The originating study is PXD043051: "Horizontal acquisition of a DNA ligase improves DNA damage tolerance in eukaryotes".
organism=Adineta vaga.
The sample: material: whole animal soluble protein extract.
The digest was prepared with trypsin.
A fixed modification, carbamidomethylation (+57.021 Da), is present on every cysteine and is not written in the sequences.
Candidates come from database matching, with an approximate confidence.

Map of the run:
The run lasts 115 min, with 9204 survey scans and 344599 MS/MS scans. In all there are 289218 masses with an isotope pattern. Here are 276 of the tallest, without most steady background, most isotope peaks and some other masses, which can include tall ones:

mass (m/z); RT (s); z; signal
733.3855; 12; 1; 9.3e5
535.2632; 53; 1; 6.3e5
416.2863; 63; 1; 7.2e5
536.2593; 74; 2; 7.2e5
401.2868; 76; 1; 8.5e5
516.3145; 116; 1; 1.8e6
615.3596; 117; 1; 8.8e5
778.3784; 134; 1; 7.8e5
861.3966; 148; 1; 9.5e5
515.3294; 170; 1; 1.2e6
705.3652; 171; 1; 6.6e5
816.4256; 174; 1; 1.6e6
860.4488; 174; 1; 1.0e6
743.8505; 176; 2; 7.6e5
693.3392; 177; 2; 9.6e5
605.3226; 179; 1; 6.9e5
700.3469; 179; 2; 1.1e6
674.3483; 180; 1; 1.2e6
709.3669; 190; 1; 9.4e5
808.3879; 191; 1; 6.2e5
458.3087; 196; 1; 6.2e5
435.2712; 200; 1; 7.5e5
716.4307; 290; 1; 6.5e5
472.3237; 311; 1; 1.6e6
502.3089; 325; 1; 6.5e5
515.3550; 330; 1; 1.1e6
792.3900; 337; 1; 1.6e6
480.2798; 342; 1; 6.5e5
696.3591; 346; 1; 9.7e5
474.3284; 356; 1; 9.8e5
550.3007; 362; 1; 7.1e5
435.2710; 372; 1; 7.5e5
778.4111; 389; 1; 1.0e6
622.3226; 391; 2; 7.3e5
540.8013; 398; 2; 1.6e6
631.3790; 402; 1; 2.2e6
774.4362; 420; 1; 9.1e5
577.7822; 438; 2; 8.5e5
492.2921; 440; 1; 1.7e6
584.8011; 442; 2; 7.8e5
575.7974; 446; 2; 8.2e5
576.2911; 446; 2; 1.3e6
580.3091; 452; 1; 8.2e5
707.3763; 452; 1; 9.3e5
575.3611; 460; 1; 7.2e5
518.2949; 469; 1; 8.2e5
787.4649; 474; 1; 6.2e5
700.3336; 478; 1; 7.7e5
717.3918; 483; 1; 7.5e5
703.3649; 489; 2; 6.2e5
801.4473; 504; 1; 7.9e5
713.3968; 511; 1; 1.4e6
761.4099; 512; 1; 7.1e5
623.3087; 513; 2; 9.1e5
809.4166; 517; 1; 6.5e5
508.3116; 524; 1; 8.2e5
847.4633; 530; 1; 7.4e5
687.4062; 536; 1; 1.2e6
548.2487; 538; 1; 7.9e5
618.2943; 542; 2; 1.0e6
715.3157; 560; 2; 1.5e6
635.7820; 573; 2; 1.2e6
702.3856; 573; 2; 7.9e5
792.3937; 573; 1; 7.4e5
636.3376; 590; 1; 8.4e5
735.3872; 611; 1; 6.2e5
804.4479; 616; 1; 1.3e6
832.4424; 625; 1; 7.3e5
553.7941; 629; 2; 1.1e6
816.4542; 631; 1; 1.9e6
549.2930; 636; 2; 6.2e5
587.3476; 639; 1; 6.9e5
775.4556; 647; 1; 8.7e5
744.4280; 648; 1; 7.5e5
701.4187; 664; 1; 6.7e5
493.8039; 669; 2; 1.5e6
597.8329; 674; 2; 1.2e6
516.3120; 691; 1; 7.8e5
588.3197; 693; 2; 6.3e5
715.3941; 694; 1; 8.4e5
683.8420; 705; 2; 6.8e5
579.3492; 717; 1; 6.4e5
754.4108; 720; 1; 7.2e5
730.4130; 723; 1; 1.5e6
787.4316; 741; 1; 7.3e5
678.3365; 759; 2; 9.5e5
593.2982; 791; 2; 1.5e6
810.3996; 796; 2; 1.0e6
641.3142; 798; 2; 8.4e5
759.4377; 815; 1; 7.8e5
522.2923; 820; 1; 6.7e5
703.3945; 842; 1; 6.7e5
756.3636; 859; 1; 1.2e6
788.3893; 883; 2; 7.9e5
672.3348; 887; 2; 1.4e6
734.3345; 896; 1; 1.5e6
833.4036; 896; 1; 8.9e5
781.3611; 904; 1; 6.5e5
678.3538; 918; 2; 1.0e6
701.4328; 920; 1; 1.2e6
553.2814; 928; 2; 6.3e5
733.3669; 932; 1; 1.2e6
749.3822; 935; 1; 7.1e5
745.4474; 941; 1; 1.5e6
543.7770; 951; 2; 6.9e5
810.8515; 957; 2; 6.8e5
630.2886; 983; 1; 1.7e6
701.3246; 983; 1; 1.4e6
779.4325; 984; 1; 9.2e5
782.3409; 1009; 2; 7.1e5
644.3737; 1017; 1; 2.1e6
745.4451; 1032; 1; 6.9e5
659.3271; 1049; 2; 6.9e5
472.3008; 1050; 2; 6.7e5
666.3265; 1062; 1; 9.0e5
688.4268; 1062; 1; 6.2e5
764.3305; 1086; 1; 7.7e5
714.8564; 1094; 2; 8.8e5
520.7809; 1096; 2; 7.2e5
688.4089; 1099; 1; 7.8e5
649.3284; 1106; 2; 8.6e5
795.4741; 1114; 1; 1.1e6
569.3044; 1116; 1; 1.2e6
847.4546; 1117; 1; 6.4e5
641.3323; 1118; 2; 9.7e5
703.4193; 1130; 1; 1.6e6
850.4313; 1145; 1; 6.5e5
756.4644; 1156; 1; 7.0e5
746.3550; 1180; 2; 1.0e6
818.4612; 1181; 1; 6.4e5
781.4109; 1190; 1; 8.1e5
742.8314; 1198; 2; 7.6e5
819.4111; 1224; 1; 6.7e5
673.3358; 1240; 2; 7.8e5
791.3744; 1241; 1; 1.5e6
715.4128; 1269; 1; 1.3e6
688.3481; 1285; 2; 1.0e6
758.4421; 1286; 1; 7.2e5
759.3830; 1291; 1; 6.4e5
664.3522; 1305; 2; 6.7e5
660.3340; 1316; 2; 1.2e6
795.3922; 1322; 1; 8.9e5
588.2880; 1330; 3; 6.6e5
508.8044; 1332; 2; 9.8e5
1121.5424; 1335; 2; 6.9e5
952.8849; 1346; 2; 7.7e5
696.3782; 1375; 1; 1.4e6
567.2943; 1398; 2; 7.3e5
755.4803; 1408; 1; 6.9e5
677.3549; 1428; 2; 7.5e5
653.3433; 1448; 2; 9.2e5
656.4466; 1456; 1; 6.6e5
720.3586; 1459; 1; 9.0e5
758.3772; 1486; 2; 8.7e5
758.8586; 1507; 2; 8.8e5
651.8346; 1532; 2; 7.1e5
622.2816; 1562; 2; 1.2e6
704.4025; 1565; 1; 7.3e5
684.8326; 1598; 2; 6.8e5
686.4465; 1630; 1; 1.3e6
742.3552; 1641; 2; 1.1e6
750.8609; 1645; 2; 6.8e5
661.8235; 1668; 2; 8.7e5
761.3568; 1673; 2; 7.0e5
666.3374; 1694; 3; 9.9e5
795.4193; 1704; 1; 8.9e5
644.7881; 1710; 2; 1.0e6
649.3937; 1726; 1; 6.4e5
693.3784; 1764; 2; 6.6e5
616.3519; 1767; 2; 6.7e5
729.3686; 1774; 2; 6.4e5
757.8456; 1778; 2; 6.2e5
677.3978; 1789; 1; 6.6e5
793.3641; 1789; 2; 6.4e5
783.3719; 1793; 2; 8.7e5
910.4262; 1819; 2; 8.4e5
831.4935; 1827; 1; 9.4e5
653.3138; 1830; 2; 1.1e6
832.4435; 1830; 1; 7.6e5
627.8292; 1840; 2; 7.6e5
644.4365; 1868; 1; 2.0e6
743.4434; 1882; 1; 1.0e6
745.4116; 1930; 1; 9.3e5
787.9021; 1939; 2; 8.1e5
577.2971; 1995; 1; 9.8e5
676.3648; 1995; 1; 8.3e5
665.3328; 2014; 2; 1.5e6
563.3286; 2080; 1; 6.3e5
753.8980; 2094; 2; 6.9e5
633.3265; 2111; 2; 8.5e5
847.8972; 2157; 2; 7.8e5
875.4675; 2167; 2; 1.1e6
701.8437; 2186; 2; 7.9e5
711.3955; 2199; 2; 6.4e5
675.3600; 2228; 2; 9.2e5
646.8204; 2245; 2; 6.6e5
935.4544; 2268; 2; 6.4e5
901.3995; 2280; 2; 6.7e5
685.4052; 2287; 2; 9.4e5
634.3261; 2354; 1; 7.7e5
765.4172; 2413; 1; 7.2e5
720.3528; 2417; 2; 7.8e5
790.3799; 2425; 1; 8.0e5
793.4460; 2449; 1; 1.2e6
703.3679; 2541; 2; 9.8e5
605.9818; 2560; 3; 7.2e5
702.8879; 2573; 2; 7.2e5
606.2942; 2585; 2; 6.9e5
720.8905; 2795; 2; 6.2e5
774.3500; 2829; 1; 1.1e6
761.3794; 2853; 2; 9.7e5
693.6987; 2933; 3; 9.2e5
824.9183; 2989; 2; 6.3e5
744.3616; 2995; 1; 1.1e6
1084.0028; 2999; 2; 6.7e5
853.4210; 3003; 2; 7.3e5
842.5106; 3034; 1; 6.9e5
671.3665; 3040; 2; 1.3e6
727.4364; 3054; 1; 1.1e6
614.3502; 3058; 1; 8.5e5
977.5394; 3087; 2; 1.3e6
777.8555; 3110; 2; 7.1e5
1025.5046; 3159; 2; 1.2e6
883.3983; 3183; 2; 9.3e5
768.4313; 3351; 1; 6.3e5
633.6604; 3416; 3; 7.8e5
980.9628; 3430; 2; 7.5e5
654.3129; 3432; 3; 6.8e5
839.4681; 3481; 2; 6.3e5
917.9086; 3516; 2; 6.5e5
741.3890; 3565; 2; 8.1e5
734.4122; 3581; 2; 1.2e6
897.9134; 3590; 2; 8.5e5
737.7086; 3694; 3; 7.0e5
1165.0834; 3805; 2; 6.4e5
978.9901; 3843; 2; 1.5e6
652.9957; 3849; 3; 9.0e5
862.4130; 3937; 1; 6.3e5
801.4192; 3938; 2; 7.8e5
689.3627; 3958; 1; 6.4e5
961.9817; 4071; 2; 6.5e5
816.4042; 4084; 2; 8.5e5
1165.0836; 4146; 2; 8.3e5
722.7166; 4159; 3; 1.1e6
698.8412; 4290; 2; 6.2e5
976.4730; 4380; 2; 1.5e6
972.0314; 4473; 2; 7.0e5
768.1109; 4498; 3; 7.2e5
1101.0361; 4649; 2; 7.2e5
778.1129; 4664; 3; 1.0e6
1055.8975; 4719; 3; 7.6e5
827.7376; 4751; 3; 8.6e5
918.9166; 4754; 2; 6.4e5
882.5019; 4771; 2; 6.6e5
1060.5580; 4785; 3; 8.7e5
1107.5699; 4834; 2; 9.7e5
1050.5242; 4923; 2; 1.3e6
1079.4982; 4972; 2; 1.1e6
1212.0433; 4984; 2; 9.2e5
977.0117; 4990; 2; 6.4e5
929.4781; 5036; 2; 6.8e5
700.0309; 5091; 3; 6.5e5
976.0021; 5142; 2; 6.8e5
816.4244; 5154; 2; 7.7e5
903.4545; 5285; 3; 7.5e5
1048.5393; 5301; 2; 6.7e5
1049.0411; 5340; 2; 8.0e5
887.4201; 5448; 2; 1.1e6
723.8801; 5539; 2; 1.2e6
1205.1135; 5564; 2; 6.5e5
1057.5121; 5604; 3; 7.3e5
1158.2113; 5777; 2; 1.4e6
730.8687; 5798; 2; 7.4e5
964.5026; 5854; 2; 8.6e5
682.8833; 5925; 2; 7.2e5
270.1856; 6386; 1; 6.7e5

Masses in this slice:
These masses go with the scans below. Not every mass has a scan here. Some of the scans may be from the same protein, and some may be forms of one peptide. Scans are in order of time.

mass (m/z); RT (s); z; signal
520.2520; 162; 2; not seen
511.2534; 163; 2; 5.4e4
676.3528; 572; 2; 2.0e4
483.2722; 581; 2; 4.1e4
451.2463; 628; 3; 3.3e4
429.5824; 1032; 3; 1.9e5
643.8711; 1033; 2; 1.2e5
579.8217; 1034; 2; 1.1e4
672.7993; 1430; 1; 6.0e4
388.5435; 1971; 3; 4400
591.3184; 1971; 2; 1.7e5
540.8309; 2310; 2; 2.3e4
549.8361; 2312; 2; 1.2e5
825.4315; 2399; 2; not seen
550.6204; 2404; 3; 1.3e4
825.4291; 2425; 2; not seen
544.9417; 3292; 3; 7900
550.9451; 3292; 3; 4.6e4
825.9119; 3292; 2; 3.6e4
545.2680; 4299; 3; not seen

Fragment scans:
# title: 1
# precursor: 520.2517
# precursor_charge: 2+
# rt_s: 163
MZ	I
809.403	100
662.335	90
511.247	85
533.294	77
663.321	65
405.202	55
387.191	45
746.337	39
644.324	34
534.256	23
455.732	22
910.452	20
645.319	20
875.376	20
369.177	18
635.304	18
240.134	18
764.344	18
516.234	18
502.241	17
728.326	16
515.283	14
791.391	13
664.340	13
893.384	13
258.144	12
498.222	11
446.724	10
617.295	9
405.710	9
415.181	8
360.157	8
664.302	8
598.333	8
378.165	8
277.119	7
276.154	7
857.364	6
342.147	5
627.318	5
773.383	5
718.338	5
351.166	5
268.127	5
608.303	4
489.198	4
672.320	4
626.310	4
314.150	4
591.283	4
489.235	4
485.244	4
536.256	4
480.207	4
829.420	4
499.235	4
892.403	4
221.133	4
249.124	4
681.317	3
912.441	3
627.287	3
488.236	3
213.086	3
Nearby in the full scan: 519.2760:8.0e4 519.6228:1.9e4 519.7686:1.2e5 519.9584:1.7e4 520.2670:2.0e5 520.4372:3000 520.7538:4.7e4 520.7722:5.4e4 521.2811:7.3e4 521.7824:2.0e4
Marked peaks: {"213.086": "b2-H2O", "249.124": "internal TF", "258.144": "y2-H2O", "276.154": "y2", "277.119": "internal FE", "360.157": "b3-H2O", "378.165": "b3", "387.191": "y3-H2O", "405.202": "y3", "446.724": "y7-H2O++", "455.732": "y7++", "489.198": "b4-H2O", "511.247": "parent-H2O++", "515.283": "y4-H2O", "533.294": "y4", "534.256": "internal FEKE", "617.295": "b5-H2O", "635.304": "b5", "644.324": "y5-H2O", "662.335": "y5", "746.337": "b6-H2O", "764.344": "b6", "791.391": "y6-H2O", "809.403": "y6", "875.376": "b7-H2O", "893.384": "b7", "910.452": "y7"}
Plausible peptides:
* ETFEKEEK: 99%

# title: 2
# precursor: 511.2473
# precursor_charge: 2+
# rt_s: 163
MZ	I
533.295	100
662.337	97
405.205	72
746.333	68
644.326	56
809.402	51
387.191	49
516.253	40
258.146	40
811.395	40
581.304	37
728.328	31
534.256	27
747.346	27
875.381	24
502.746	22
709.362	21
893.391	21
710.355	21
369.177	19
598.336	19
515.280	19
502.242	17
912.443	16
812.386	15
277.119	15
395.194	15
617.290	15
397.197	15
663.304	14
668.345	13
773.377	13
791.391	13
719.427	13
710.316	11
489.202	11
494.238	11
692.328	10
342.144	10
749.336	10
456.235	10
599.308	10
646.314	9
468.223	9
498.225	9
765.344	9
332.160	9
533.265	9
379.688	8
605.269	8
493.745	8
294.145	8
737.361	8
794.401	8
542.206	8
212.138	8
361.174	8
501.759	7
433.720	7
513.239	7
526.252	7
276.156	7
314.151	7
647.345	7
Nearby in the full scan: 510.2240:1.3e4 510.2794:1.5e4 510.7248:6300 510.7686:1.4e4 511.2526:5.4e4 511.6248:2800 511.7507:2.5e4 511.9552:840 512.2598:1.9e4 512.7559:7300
Relative to scan 1, the neutral mass is about 18.01 Da lighter. Recurring here: that scan's y2, y3, y4, y5 and y6. Shifted by that mass: that scan's b5 to 617.290, b6 to 746.333, b7 to 875.381.
Marked peaks: {"258.146": "y2-H2O", "276.156": "y2", "277.119": "internal FE", "332.160": "a3", "342.144": "b3-H2O", "387.191": "y3-H2O", "405.205": "y3", "489.202": "b4", "502.242": "parent-H2O++", "502.746": "parent-H2O++ 13C", "515.280": "y4-H2O", "533.295": "y4", "534.256": "internal FEKE", "617.290": "b5", "644.326": "y5-H2O", "662.337": "y5", "728.328": "b6-H2O", "746.333": "b6", "791.391": "y6-H2O", "809.402": "y6", "875.381": "b7"}
Plausible peptides:
* (pyro)-ETFEKEEK: 65%

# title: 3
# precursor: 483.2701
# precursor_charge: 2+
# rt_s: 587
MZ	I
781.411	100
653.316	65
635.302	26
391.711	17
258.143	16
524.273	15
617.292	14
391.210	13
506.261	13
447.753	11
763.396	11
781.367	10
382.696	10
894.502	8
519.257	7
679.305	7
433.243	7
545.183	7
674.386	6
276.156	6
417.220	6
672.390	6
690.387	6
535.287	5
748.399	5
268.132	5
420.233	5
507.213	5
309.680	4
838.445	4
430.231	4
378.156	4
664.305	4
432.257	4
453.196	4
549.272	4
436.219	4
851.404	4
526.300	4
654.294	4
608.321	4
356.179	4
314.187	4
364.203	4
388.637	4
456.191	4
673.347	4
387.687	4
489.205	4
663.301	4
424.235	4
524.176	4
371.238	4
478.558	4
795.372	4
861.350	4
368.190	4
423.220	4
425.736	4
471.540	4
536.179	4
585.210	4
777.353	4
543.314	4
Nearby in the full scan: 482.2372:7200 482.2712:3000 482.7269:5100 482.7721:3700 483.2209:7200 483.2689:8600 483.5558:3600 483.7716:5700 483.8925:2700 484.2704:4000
Marked peaks: {"258.143": "y2-H2O", "276.156": "y2", "382.696": "y6-NH3++", "391.210": "y6++", "423.220": "y3", "447.753": "y7++", "506.261": "y4-H2O", "507.213": "internal ETFE", "524.273": "y4", "543.314": "b5", "635.302": "y5-H2O", "653.316": "y5", "690.387": "b6", "763.396": "y6-H2O", "781.411": "y6", "894.502": "y7"}
Plausible peptides:
* ALKETFEK: 95%

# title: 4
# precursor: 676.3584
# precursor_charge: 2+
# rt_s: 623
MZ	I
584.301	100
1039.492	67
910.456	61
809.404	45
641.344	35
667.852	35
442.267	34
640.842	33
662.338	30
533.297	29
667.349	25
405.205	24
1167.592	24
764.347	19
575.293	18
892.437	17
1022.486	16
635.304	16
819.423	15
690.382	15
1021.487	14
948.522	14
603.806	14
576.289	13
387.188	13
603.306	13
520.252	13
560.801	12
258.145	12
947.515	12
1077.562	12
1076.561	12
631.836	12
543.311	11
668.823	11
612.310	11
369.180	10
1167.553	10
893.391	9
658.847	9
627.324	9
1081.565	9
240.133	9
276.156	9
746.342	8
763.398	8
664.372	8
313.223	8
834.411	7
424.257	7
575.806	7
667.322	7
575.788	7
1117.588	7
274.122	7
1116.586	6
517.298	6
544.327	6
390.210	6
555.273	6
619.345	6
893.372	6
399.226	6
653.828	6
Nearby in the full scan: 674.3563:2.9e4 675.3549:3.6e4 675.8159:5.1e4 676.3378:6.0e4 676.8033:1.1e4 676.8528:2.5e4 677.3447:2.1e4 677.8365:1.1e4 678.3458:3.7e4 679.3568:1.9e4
Relative to scan 1, the neutral mass is about 312.21 Da heavier. Recurring here: scan 1's y2, y3, y4, y5, y6 and y7. Moved by the same mass: scan 1's b3 to 690.382 (b6 here), b5 to 947.515 (b8 here), b6 to 1076.561 (b9 here).
Marked peaks: {"258.145": "y2-H2O", "276.156": "y2", "313.223": "b3", "387.188": "y3-H2O", "405.205": "y3", "424.257": "b4-H2O", "442.267": "b4", "520.252": "y8++", "533.297": "y4", "543.311": "b5", "575.293": "y9-H2O++", "575.788": "y9-NH3++", "584.301": "y9++", "603.306": "b10++", "603.806": "b10++ 13C", "631.836": "y10-H2O++", "640.842": "y10++", "641.344": "y10++ 13C", "662.338": "y5", "667.349": "parent-H2O++", "667.852": "parent-NH3++", "690.382": "b6", "809.404": "y6", "819.423": "b7", "892.437": "y7-H2O", "910.456": "y7", "947.515": "b8", "948.522": "b8 13C", "1021.487": "y8-H2O", "1022.486": "y8-H2O 13C", "1039.492": "y8", "1076.561": "b9", "1077.562": "b9 13C", "1167.592": "y9"}
Plausible peptides:
* ALKETFEKEEK: 99%

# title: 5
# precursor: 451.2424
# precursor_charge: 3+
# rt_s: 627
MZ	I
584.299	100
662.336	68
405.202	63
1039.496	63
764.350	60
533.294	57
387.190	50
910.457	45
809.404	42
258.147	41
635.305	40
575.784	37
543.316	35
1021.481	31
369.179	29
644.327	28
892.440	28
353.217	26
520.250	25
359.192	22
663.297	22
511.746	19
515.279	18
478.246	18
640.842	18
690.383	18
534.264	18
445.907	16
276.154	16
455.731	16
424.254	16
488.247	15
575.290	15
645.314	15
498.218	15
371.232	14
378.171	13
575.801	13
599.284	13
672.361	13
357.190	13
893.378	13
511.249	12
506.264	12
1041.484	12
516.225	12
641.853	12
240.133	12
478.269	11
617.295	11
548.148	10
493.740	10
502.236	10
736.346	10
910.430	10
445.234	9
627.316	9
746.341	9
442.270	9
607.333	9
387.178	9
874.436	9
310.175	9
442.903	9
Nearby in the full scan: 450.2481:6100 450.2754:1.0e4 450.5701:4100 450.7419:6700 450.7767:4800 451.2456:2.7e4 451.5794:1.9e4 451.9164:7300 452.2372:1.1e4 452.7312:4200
The same neutral mass as scan 4, in a different charge state and at about the same time. The peaks in common include scan 4's y4, y5, y6, y7, y8, y8++, y9++ and y10++.
Marked peaks: {"258.147": "y2-H2O", "276.154": "y2", "353.217": "internal LKE-H2O", "359.192": "internal KET", "371.232": "internal LKE", "387.190": "y3-H2O", "405.202": "y3", "424.254": "b4-H2O", "442.270": "b4", "445.234": "parent-H2O+++", "455.731": "y7++", "506.264": "internal KETF", "511.249": "y8-H2O++", "515.279": "y4-H2O", "520.250": "y8++", "533.294": "y4", "543.316": "b5", "575.290": "y9-H2O++", "575.784": "y9-NH3++", "584.299": "y9++", "640.842": "y10++", "644.327": "y5-H2O", "645.314": "y5-NH3", "662.336": "y5", "690.383": "b6", "809.404": "y6", "892.440": "y7-H2O", "910.457": "y7", "1021.481": "y8-H2O", "1039.496": "y8"}
Plausible peptides:
* ALKETFEKEEK: 99%

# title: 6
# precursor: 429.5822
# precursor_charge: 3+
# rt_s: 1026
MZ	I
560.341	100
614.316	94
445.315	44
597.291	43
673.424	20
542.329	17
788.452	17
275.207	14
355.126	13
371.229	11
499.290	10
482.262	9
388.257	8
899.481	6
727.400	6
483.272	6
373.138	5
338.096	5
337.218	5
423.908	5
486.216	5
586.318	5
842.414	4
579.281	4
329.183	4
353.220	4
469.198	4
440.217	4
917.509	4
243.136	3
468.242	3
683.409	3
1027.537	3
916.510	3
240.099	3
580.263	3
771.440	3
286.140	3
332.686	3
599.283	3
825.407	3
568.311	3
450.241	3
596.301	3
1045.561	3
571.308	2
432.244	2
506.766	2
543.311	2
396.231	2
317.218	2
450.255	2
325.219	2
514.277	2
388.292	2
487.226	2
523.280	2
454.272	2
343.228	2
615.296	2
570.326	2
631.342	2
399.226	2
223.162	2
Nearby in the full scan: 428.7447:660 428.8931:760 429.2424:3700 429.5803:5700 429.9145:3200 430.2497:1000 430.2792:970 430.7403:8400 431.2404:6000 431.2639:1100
Marked peaks: {"223.162": "y4++", "243.136": "internal LE", "275.207": "y2", "286.140": "internal IDG", "337.218": "y6++", "353.220": "b3-H2O", "355.126": "internal EQD-H2O", "371.229": "b3", "373.138": "internal EQD", "388.292": "y3", "399.226": "internal IDGL", "423.908": "parent-NH3+++", "445.315": "y4", "450.241": "y8-NH3++", "482.262": "b4-NH3", "486.216": "internal LEQD", "499.290": "b4", "506.766": "b9++", "514.277": "y9-H2O++", "523.280": "y9++", "542.329": "y5-H2O", "543.311": "y5-NH3", "560.341": "y5", "571.308": "y10-NH3++", "586.318": "a5", "596.301": "b5-H2O", "597.291": "b5-NH3", "614.316": "b5", "673.424": "y6", "727.400": "b6", "788.452": "y7", "825.407": "b7-NH3", "899.481": "y8-NH3", "916.510": "y8", "917.509": "y8 13C", "1027.537": "y9-H2O", "1045.561": "y9"}
Plausible peptides:
* KLEQDIDGLKK: 99%

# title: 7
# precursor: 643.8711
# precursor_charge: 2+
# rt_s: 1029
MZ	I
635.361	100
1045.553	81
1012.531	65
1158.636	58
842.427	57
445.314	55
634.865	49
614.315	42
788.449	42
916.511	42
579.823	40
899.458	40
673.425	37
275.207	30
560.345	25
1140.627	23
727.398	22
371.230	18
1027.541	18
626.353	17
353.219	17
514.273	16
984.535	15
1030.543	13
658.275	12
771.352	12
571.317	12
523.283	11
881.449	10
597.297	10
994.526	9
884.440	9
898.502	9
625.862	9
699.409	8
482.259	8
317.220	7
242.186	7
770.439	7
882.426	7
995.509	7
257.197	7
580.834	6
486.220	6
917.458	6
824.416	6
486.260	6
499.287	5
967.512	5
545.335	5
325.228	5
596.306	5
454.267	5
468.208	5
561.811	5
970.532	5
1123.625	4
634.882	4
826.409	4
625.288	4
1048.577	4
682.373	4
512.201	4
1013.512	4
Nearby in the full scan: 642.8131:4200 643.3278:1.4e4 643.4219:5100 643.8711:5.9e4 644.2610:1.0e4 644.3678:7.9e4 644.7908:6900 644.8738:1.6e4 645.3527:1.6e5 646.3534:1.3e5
The same neutral mass as scan 6, at another charge and at about the same time. Shared peaks include scan 6's y2, y4, y5, y6, y7, y8, y9 and y9++.
Marked peaks: {"242.186": "b2", "257.197": "y2-H2O", "275.207": "y2", "353.219": "b3-H2O", "371.230": "b3", "445.314": "y4", "482.259": "b4-NH3", "486.220": "internal LEQD", "499.287": "b4", "514.273": "y9-H2O++", "523.283": "y9++", "560.345": "y5", "561.811": "b10-H2O++", "579.823": "y10++", "596.306": "b5-H2O", "614.315": "b5", "634.865": "parent-H2O++", "635.361": "parent-NH3++", "673.425": "y6", "727.398": "b6", "770.439": "y7-H2O", "788.449": "y7", "824.416": "b7-H2O", "842.427": "b7", "882.426": "b8-NH3", "898.502": "y8-H2O", "916.511": "y8", "984.535": "a9", "994.526": "b9-H2O", "995.509": "b9-NH3", "1012.531": "b9", "1027.541": "y9-H2O", "1045.553": "y9", "1140.627": "b10", "1158.636": "y10"}
Plausible peptides:
* KLEQDIDGLKK: 99%

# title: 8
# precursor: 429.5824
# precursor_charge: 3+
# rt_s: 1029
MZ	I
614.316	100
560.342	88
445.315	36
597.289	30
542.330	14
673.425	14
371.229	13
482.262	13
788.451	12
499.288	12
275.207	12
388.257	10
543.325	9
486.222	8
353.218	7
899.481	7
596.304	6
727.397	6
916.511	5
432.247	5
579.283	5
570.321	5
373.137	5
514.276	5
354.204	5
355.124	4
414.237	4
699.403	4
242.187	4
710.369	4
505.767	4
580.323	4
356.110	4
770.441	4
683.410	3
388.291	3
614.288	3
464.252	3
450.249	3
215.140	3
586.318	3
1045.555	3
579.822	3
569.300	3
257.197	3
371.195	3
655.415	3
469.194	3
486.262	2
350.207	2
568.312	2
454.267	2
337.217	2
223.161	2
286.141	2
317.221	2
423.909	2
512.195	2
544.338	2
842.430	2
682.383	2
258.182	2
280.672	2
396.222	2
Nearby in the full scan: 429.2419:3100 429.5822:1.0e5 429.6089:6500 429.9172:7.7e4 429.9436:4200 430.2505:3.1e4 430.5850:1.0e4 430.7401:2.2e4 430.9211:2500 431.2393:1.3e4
Same precursor as scan 6 and at about the same time. The peaks in common include that scan's y4, y4++, y5, y6, y6++, y7, y8 and y9.
Marked peaks: {"223.161": "y4++", "242.187": "b2", "257.197": "y2-H2O", "258.182": "y2-NH3", "275.207": "y2", "280.672": "y5++", "286.141": "internal IDG", "337.217": "y6++", "353.218": "b3-H2O", "354.204": "b3-NH3", "355.124": "internal EQD-H2O", "371.195": "internal LEQ", "371.229": "b3", "373.137": "internal EQD", "388.291": "y3", "414.237": "internal DGLK", "423.909": "parent-NH3+++", "445.315": "y4", "450.249": "y8-NH3++", "482.262": "b4-NH3", "486.222": "internal LEQD", "499.288": "b4", "514.276": "y9-H2O++", "542.330": "y5-H2O", "560.342": "y5", "579.822": "y10++", "580.323": "y10++ 13C", "586.318": "a5", "596.304": "b5-H2O", "597.289": "b5-NH3", "614.316": "b5", "655.415": "y6-H2O", "673.425": "y6", "699.403": "a6", "710.369": "b6-NH3", "727.397": "b6", "770.441": "y7-H2O", "788.451": "y7", "842.430": "b7", "899.481": "y8-NH3", "916.511": "y8", "1045.555": "y9"}
Plausible peptides:
* KLEQDIDGLKK: 99%

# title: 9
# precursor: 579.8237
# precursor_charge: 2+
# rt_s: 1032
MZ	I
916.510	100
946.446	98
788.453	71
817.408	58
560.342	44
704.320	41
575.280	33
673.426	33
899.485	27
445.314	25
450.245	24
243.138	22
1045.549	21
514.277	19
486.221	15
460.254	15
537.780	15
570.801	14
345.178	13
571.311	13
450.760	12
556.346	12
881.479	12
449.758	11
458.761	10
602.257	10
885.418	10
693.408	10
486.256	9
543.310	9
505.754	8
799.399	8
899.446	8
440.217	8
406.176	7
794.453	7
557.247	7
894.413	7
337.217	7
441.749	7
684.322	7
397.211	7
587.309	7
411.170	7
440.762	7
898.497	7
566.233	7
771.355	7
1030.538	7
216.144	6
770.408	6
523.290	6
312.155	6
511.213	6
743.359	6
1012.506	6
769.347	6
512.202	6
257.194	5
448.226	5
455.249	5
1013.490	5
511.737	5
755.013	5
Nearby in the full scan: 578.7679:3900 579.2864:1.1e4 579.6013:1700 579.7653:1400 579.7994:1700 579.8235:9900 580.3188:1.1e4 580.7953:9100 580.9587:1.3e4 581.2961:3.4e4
Relative to scan 6, this peptide measures about 128.09 Da lighter. Shared peaks include scan 6's y4, y5, y6, y6++, y7, y8 and y9. Shifted by that mass: scan 6's b3 to 243.138 (b2 here), b5 to 486.221 (b4 here).
Marked peaks: {"243.138": "b2", "337.217": "y6++", "445.314": "y4", "449.758": "y8-H2O++", "450.245": "y8-NH3++", "458.761": "y8++", "486.221": "b4", "514.277": "y9-H2O++", "543.310": "y5-NH3", "560.342": "y5", "571.311": "parent-NH3++", "673.426": "y6", "743.359": "a7", "771.355": "b7", "788.453": "y7", "898.497": "y8-H2O", "899.485": "y8-NH3", "916.510": "y8", "1045.549": "y9"}
Plausible peptides:
* LEQDIDGLKK: 95%

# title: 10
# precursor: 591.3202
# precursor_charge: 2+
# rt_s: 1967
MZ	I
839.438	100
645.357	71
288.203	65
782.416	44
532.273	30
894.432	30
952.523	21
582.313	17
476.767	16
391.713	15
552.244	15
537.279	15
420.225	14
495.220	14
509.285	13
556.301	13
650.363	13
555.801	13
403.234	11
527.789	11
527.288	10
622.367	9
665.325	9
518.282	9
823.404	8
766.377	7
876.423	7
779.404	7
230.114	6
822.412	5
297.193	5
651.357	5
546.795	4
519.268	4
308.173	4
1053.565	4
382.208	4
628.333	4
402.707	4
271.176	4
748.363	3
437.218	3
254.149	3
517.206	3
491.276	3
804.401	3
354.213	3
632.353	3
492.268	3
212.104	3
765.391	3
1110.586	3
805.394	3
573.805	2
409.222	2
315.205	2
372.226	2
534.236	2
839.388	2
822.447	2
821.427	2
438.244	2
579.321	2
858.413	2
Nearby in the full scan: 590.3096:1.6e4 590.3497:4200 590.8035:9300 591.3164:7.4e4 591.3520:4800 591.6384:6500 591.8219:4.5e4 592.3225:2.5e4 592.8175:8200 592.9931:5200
Marked peaks: {"212.104": "b3-H2O", "230.114": "b3", "271.176": "y2-NH3", "288.203": "y2", "308.173": "internal LGH", "382.208": "b5-H2O", "391.713": "y6++", "403.234": "y3", "409.222": "internal TLGH", "420.225": "y7++", "437.218": "internal GHLE", "476.767": "y8++", "495.220": "internal HLED", "509.285": "a6", "518.282": "y9-H2O++", "519.268": "b6-H2O", "527.288": "y9++", "527.789": "y9++ 13C", "532.273": "y4", "537.279": "b6", "546.795": "y10-H2O++", "555.801": "y10++", "556.301": "y10++ 13C", "582.313": "parent-H2O++", "622.367": "a7", "628.333": "y5-NH3", "632.353": "b7-H2O", "645.357": "y5", "650.363": "b7", "765.391": "y6-NH3", "779.404": "b8", "782.416": "y6", "821.427": "y7-H2O", "822.412": "y7-NH3", "839.438": "y7", "876.423": "b9-H2O", "894.432": "b9", "952.523": "y8", "1053.565": "y9", "1110.586": "y10"}
Plausible peptides:
* AGTLGHLEDLR: 99%

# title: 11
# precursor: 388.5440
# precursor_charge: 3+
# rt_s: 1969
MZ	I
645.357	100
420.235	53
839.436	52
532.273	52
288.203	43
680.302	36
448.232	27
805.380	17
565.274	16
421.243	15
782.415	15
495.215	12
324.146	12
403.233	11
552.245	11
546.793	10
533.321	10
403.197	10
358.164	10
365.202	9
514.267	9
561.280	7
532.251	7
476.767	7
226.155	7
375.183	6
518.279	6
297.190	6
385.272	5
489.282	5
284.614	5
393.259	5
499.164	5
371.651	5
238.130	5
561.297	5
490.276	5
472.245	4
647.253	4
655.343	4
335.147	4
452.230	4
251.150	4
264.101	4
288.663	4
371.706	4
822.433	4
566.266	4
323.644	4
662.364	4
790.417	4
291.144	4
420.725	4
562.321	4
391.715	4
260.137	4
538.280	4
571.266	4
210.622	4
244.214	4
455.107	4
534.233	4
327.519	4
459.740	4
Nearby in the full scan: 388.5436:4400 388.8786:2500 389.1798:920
Compared with scan 10, this peptide measures about 18.02 Da lighter. Shared peaks include that scan's y2, y3, y4, y5, y6, y6++, y7 and y8++. Moved by the same mass, divided by the ion's charge: that scan's y9++ to 518.279, y10++ to 546.793.
Marked peaks: {"251.150": "internal HL", "260.137": "b6++", "288.203": "y2", "358.164": "internal LED", "391.715": "y6++", "403.233": "y3", "476.767": "y8++", "514.267": "y4-H2O", "518.279": "y9++", "532.273": "y4", "538.280": "y10-NH3++", "546.793": "y10++", "645.357": "y5", "782.415": "y6", "839.436": "y7"}
Plausible peptides:
* AGT(-h2o)LGHLEDLR: 90%

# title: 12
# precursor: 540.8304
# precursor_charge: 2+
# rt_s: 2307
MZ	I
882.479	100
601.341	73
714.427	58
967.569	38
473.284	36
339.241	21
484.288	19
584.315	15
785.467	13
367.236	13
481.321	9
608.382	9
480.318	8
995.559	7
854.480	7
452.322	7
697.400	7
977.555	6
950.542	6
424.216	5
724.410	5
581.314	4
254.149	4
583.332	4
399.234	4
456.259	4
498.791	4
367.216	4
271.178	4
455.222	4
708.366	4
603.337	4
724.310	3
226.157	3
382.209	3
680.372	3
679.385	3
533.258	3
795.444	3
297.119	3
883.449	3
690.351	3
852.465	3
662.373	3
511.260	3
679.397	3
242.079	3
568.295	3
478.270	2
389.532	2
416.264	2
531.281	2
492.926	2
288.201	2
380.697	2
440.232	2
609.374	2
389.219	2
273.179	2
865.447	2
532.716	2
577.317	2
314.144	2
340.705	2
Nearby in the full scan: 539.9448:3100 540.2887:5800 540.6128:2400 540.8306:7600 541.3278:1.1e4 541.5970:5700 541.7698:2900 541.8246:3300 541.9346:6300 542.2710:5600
Marked peaks: {"254.149": "internal IAS(-h2o)", "271.178": "y2-NH3", "288.201": "y2", "314.144": "internal QGQ", "339.241": "a4", "367.236": "b4", "382.209": "internal AS(-h2o)LQ", "399.234": "y3-NH3", "416.264": "y3", "452.322": "a5", "456.259": "y4-NH3", "473.284": "y4", "480.318": "b5", "484.288": "y9++", "584.315": "y5-NH3", "601.341": "y5", "608.382": "b6", "697.400": "y6-NH3", "714.427": "y6", "854.480": "y8", "950.542": "y9-NH3", "967.569": "y9"}
Plausible peptides:
* IIAS(-h2o)LQGQIR: 80%

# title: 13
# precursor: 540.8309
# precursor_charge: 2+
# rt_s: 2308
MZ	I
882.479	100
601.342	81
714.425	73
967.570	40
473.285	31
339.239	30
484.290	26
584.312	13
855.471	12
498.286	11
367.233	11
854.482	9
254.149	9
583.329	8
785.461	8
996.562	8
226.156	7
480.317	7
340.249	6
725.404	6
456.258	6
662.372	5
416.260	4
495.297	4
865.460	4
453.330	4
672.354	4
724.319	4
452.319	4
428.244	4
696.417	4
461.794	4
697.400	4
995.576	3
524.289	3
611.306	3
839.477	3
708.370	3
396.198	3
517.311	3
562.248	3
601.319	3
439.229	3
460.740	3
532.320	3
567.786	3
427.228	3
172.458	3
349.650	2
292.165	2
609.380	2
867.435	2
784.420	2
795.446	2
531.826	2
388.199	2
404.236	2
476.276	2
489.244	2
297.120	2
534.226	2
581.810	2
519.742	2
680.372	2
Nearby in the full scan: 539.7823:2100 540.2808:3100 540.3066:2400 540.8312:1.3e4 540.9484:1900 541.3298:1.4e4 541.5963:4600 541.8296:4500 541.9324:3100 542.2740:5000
Marked peaks: {"254.149": "internal IAS(-h2o)", "339.239": "a4", "367.233": "b4", "416.260": "y3", "427.228": "internal LQGQ", "452.319": "a5", "456.258": "y4-NH3", "473.285": "y4", "480.317": "b5", "484.290": "y9++", "531.826": "parent-H2O++", "532.320": "parent-NH3++", "584.312": "y5-NH3", "601.342": "y5", "697.400": "y6-NH3", "714.425": "y6", "854.482": "y8", "967.570": "y9"}
Plausible peptides:
* IIAS(-h2o)LQGQIR: 70%

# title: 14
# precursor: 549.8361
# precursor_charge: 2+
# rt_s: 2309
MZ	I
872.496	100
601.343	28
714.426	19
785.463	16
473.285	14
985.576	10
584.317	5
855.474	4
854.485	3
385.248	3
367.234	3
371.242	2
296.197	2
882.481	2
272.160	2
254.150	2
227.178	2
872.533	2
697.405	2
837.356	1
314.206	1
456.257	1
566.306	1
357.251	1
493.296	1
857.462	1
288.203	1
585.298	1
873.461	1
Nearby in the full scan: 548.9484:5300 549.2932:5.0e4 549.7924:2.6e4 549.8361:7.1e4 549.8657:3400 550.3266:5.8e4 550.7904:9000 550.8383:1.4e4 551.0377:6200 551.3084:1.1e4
Marked peaks: {"227.178": "b2", "254.150": "internal ISA-H2O", "272.160": "internal ISA", "288.203": "y2", "296.197": "b3-H2O", "314.206": "b3", "357.251": "a4", "367.234": "b4-H2O", "385.248": "b4", "456.257": "y4-NH3", "473.285": "y4", "493.296": "y9++", "584.317": "y5-NH3", "601.343": "y5", "697.405": "y6-NH3", "714.426": "y6", "785.463": "y7", "854.485": "y8-H2O", "855.474": "y8-NH3", "872.496": "y8", "985.576": "y9"}
Plausible peptides:
* IISALQGQIR: 55%
* IIASLQGQIR: 20%
The order of two neighbouring residues is in doubt.

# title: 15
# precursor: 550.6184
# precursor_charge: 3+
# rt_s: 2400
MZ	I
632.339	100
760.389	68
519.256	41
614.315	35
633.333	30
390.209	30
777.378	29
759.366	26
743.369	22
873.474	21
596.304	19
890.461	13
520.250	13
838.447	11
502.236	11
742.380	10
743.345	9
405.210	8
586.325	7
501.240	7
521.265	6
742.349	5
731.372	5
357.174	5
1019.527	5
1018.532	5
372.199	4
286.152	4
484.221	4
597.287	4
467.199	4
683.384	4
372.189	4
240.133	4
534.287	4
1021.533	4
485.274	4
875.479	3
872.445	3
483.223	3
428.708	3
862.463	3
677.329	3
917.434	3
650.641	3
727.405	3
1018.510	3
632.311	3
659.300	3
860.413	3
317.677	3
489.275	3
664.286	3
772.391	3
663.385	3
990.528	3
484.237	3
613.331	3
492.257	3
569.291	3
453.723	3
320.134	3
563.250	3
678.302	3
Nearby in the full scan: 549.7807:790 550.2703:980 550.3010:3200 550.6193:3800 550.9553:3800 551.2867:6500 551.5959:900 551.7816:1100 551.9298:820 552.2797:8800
Marked peaks: none
Plausible peptides: unassigned

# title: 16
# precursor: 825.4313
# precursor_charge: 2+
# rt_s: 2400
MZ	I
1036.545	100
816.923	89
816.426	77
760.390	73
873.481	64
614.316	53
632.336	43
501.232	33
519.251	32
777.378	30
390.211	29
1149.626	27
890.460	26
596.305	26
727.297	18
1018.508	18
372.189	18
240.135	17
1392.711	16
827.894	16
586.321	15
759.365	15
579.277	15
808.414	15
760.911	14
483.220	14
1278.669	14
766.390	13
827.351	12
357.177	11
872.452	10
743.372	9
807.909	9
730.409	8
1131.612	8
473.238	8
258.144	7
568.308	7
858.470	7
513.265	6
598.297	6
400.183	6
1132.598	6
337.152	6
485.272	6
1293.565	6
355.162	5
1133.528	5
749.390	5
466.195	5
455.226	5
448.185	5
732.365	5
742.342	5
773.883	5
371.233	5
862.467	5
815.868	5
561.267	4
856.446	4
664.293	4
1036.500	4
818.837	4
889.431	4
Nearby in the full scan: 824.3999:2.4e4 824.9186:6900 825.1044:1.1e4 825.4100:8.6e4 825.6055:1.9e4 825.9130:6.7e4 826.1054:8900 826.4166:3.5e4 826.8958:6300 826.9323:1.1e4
Marked peaks: none
Plausible peptides: unassigned

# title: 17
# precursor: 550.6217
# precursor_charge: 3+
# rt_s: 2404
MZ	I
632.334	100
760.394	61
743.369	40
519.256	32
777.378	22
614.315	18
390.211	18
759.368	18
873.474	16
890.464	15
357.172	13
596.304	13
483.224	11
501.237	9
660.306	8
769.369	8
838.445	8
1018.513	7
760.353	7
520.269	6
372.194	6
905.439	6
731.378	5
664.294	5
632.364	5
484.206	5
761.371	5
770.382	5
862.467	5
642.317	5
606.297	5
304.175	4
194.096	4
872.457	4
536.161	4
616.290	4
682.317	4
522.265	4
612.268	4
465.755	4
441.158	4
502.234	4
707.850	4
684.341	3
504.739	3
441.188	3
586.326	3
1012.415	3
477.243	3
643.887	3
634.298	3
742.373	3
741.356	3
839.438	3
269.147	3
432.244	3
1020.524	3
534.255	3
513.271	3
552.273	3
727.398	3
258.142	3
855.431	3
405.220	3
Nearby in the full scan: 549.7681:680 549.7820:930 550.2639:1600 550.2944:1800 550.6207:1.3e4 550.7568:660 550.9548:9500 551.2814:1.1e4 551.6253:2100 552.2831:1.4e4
Marked peaks: none
Plausible peptides: unassigned

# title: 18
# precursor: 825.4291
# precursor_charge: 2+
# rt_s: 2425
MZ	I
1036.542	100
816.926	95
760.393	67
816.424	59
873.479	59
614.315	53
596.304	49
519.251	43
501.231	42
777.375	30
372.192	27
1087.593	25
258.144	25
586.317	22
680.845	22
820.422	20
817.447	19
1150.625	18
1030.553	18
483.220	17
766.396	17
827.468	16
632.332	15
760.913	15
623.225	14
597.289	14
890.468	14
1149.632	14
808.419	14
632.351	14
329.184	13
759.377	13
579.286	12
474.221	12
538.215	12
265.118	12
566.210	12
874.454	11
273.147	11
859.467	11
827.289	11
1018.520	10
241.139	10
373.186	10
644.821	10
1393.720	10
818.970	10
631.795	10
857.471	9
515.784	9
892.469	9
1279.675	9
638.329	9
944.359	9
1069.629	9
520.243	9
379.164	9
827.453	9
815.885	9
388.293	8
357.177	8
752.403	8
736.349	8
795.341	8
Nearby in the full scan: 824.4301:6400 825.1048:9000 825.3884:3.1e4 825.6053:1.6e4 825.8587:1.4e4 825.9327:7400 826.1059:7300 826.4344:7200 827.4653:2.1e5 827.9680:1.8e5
Marked peaks: none
Plausible peptides: no reliable match

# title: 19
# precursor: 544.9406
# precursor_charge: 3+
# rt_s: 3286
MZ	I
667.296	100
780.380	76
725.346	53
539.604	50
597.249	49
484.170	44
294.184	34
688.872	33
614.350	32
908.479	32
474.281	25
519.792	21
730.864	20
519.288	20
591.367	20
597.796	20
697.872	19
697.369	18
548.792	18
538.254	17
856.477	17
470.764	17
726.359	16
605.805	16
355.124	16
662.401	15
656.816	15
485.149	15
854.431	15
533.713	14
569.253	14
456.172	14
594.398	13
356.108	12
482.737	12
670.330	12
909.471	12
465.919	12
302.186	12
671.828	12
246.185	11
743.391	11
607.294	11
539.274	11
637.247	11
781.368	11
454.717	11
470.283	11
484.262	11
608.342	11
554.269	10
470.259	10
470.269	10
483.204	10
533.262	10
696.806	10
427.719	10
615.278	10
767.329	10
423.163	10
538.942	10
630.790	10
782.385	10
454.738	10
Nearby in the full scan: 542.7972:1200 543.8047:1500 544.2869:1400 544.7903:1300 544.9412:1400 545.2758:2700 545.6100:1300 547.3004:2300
Marked peaks: {"294.184": "y2", "355.124": "b3", "356.108": "internal E(-h2o)DE", "454.738": "y7++", "456.172": "a4", "484.170": "b4", "538.254": "y4", "538.942": "parent-H2O+++", "539.274": "parent-NH3+++", "597.249": "b5", "605.805": "b10++", "667.296": "y5", "670.330": "b11++", "697.369": "y11++", "697.872": "y11++ 13C", "725.346": "b6", "780.380": "y6", "908.479": "y7"}
Plausible peptides:
* QE(-h2o)DELKKLEDEFK: 65%
* QEDE(-h2o)LKKLEDEFK: 15%
* QED(-h2o)ELKKLEDEFK: 5%
Positional isomers that this scan does not fully resolve.

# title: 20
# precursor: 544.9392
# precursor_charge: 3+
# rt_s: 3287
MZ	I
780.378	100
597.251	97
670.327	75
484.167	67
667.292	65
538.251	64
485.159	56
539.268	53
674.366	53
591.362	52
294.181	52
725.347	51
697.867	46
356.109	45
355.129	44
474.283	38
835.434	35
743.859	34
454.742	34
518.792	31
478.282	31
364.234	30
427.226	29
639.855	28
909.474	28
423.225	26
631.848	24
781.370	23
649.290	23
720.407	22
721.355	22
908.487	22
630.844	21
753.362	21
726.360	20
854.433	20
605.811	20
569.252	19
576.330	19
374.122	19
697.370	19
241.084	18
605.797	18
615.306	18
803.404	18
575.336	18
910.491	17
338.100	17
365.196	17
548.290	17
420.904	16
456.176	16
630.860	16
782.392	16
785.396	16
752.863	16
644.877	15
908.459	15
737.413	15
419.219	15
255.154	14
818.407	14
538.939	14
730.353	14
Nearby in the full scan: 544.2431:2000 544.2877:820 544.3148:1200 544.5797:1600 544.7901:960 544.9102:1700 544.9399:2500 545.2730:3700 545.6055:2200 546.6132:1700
Marked peaks: {"294.181": "y2", "338.100": "b3-NH3", "355.129": "b3", "356.109": "internal E(-h2o)DE", "374.122": "internal EDE", "423.225": "y3", "427.226": "b7++", "454.742": "y7++", "456.176": "a4", "484.167": "b4", "518.792": "y8++", "538.251": "y4", "538.939": "parent-H2O+++", "539.268": "parent-NH3+++", "548.290": "b9++", "575.336": "y9++", "597.251": "b5", "605.797": "b10++", "630.844": "y10-H2O++", "639.855": "y10++", "649.290": "y5-H2O", "667.292": "y5", "670.327": "b11++", "697.370": "y11++", "725.347": "b6", "743.859": "b12++", "780.378": "y6", "835.434": "b7-H2O", "908.459": "y7"}
Plausible peptides:
* QE(-h2o)DELKKLEDEFK: 35%
* QEDE(-h2o)LKKLEDEFK: 25%
* QED(-h2o)ELKKLEDEFK: 25%
Positional isomers that this scan does not fully resolve.

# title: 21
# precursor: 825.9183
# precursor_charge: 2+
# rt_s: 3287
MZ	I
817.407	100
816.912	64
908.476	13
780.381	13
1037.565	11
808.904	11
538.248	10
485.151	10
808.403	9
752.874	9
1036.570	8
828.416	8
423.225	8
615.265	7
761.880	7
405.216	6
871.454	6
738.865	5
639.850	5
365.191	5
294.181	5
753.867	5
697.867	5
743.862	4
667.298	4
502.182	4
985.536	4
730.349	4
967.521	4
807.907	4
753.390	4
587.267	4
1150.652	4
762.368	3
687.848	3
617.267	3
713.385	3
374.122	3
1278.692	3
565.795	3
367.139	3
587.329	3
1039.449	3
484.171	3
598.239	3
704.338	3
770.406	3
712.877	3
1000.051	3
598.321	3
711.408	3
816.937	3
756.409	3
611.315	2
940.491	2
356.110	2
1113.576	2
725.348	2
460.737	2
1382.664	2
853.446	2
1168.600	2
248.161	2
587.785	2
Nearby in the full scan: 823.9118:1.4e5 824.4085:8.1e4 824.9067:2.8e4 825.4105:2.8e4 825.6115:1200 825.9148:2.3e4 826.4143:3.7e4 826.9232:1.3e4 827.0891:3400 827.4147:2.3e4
Marked peaks: {"294.181": "y2", "356.110": "b3-NH3", "374.122": "internal EDE", "405.216": "y3-H2O", "423.225": "y3", "484.171": "b4-H2O", "485.151": "b4-NH3", "502.182": "b4", "538.248": "y4", "587.267": "a5", "598.239": "b5-NH3", "615.265": "b5", "639.850": "y10++", "667.298": "y5", "725.348": "b6-H2O", "743.862": "b12-H2O++", "752.874": "b12++", "761.880": "y12++", "762.368": "y6-H2O", "780.381": "y6", "816.912": "parent-H2O++", "817.407": "parent-NH3++", "853.446": "b7-H2O", "871.454": "b7", "908.476": "y7", "967.521": "b8-NH3", "1036.570": "y8", "1113.576": "b9", "1278.692": "y10"}
Plausible peptides:
* QEDELKKLEDEFK: 99%

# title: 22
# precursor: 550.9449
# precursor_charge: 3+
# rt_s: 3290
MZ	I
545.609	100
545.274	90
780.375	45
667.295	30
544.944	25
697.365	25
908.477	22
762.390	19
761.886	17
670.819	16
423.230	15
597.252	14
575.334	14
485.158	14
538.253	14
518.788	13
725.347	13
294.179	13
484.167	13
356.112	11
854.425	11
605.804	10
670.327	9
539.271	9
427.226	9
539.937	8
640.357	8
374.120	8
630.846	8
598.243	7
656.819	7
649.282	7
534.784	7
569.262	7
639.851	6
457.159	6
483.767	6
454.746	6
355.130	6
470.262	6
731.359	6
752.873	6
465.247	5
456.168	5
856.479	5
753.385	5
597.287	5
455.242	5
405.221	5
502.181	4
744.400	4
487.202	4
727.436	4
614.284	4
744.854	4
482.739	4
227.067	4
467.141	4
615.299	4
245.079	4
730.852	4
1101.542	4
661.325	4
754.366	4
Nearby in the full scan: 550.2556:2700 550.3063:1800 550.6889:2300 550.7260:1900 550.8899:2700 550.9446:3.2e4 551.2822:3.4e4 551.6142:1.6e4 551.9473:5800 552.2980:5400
Same neutral mass as scan 21, in a different charge state and at about the same time. The peaks in common include that scan's y2, y3, y4, y5, y6, y7, y10++ and y12++.
Marked peaks: {"227.067": "internal ED-H2O", "245.079": "internal ED", "294.179": "y2", "355.130": "b3-H2O", "356.112": "b3-NH3", "374.120": "internal EDE", "423.230": "y3", "427.226": "b7-H2O++", "454.746": "y7++", "465.247": "y11+++", "483.767": "b8-H2O++", "484.167": "b4-H2O", "485.158": "b4-NH3", "487.202": "internal EDEL", "502.181": "b4", "518.788": "y8++", "538.253": "y4", "544.944": "parent-H2O+++", "545.274": "parent-NH3+++", "545.609": "parent-NH3+++ 13C", "575.334": "y9++", "597.252": "b5-H2O", "598.243": "b5-NH3", "605.804": "b10-H2O++", "630.846": "y10-H2O++", "639.851": "y10++", "640.357": "y10++ 13C", "649.282": "y5-H2O", "667.295": "y5", "670.327": "b11-H2O++", "670.819": "b11-NH3++", "697.365": "y11++", "725.347": "b6-H2O", "752.873": "b12++", "753.385": "y12-NH3++", "761.886": "y12++", "762.390": "y12++ 13C", "780.375": "y6", "854.425": "b7-NH3", "908.477": "y7"}
Plausible peptides:
* QEDELKKLEDEFK: 99%

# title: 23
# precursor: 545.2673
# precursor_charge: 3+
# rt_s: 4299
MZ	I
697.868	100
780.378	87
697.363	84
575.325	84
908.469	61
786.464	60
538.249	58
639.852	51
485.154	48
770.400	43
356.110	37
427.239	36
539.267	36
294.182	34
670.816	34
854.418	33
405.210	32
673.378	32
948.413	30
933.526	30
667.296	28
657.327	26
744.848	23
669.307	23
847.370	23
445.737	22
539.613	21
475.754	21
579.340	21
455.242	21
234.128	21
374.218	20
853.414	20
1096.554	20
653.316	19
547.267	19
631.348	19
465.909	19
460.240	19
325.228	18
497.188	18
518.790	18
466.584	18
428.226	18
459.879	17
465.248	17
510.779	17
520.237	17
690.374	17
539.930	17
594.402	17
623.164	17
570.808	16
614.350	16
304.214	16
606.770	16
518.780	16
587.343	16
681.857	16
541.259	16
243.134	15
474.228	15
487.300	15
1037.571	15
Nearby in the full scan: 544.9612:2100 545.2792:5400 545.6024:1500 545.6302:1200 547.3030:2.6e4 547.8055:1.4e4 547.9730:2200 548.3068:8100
Against scan 22, this peptide measures about 17.03 Da lighter. Recurring here: that scan's y5, y6, y7, y8++, y9++, y10++, y11++ and y11+++. Shifted by that mass: scan 22's b4 to 485.154.
Marked peaks: {"243.134": "internal EL", "294.182": "y2", "356.110": "b3", "405.210": "y3-H2O", "445.737": "y7-H2O++", "465.248": "y11+++", "475.754": "b8-NH3++", "485.154": "b4", "518.790": "y8++", "520.237": "y4-H2O", "538.249": "y4", "539.267": "parent-H2O+++", "575.325": "y9++", "631.348": "y10-NH3++", "639.852": "y10++", "667.296": "y5", "670.816": "b11++", "697.363": "y11++", "697.868": "y11++ 13C", "780.378": "y6", "854.418": "b7", "908.469": "y7", "1096.554": "b9"}
Plausible peptides:
* (pyro)-QEDELKKLEDEFK: 99%

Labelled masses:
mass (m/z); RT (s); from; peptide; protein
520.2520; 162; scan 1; ETFEKEEK; Myosin heavy chain (A0A815FLX4)
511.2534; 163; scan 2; (pyro)-ETFEKEEK (uncertain); Myosin heavy chain (A0A815FLX4), if the peptide is right
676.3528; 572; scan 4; ALKETFEKEEK; Myosin heavy chain (A0A815FLX4)
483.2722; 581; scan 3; ALKETFEK; Myosin heavy chain (A0A815FLX4)
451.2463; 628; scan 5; ALKETFEKEEK; Myosin heavy chain (A0A815FLX4)
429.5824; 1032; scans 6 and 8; KLEQDIDGLKK; Myosin heavy chain (A0A815FLX4)
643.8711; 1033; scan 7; KLEQDIDGLKK; Myosin heavy chain (A0A815FLX4)
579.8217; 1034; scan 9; LEQDIDGLKK; Myosin heavy chain (A0A815FLX4)
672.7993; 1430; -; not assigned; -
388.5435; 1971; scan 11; AGT(-h2o)LGHLEDLR; Myosin heavy chain (A0A815FLX4)
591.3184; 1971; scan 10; AGTLGHLEDLR; Myosin heavy chain (A0A815FLX4)
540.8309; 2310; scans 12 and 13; IIAS(-h2o)LQGQIR (uncertain); Myosin heavy chain (A0A815FLX4), if the peptide is right
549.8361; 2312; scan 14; IISALQGQIR (uncertain); -
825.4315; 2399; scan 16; not assigned; -
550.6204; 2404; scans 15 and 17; not assigned; -
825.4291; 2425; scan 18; not assigned; -
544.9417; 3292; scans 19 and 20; QE(-h2o)DELKKLEDEFK (site uncertain); Myosin heavy chain (A0A815FLX4)
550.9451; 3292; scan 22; QEDELKKLEDEFK; Myosin heavy chain (A0A815FLX4)
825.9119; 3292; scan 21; QEDELKKLEDEFK; Myosin heavy chain (A0A815FLX4)
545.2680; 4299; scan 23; (pyro)-QEDELKKLEDEFK; Myosin heavy chain (A0A815FLX4)

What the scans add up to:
- Scans 1, 3, 4, 5, 6, 7, 8, 9, 10, 11, 19, 20, 21, 22 and 23: 7 peptides of Myosin heavy chain (EDS130_LOCUS32064, A0A815FLX4, Adineta ricciae). These scans cover residues 766-776, 844-867 and 941-951 of its 1957 residues. Scans 2, 12 and 13 may belong here too.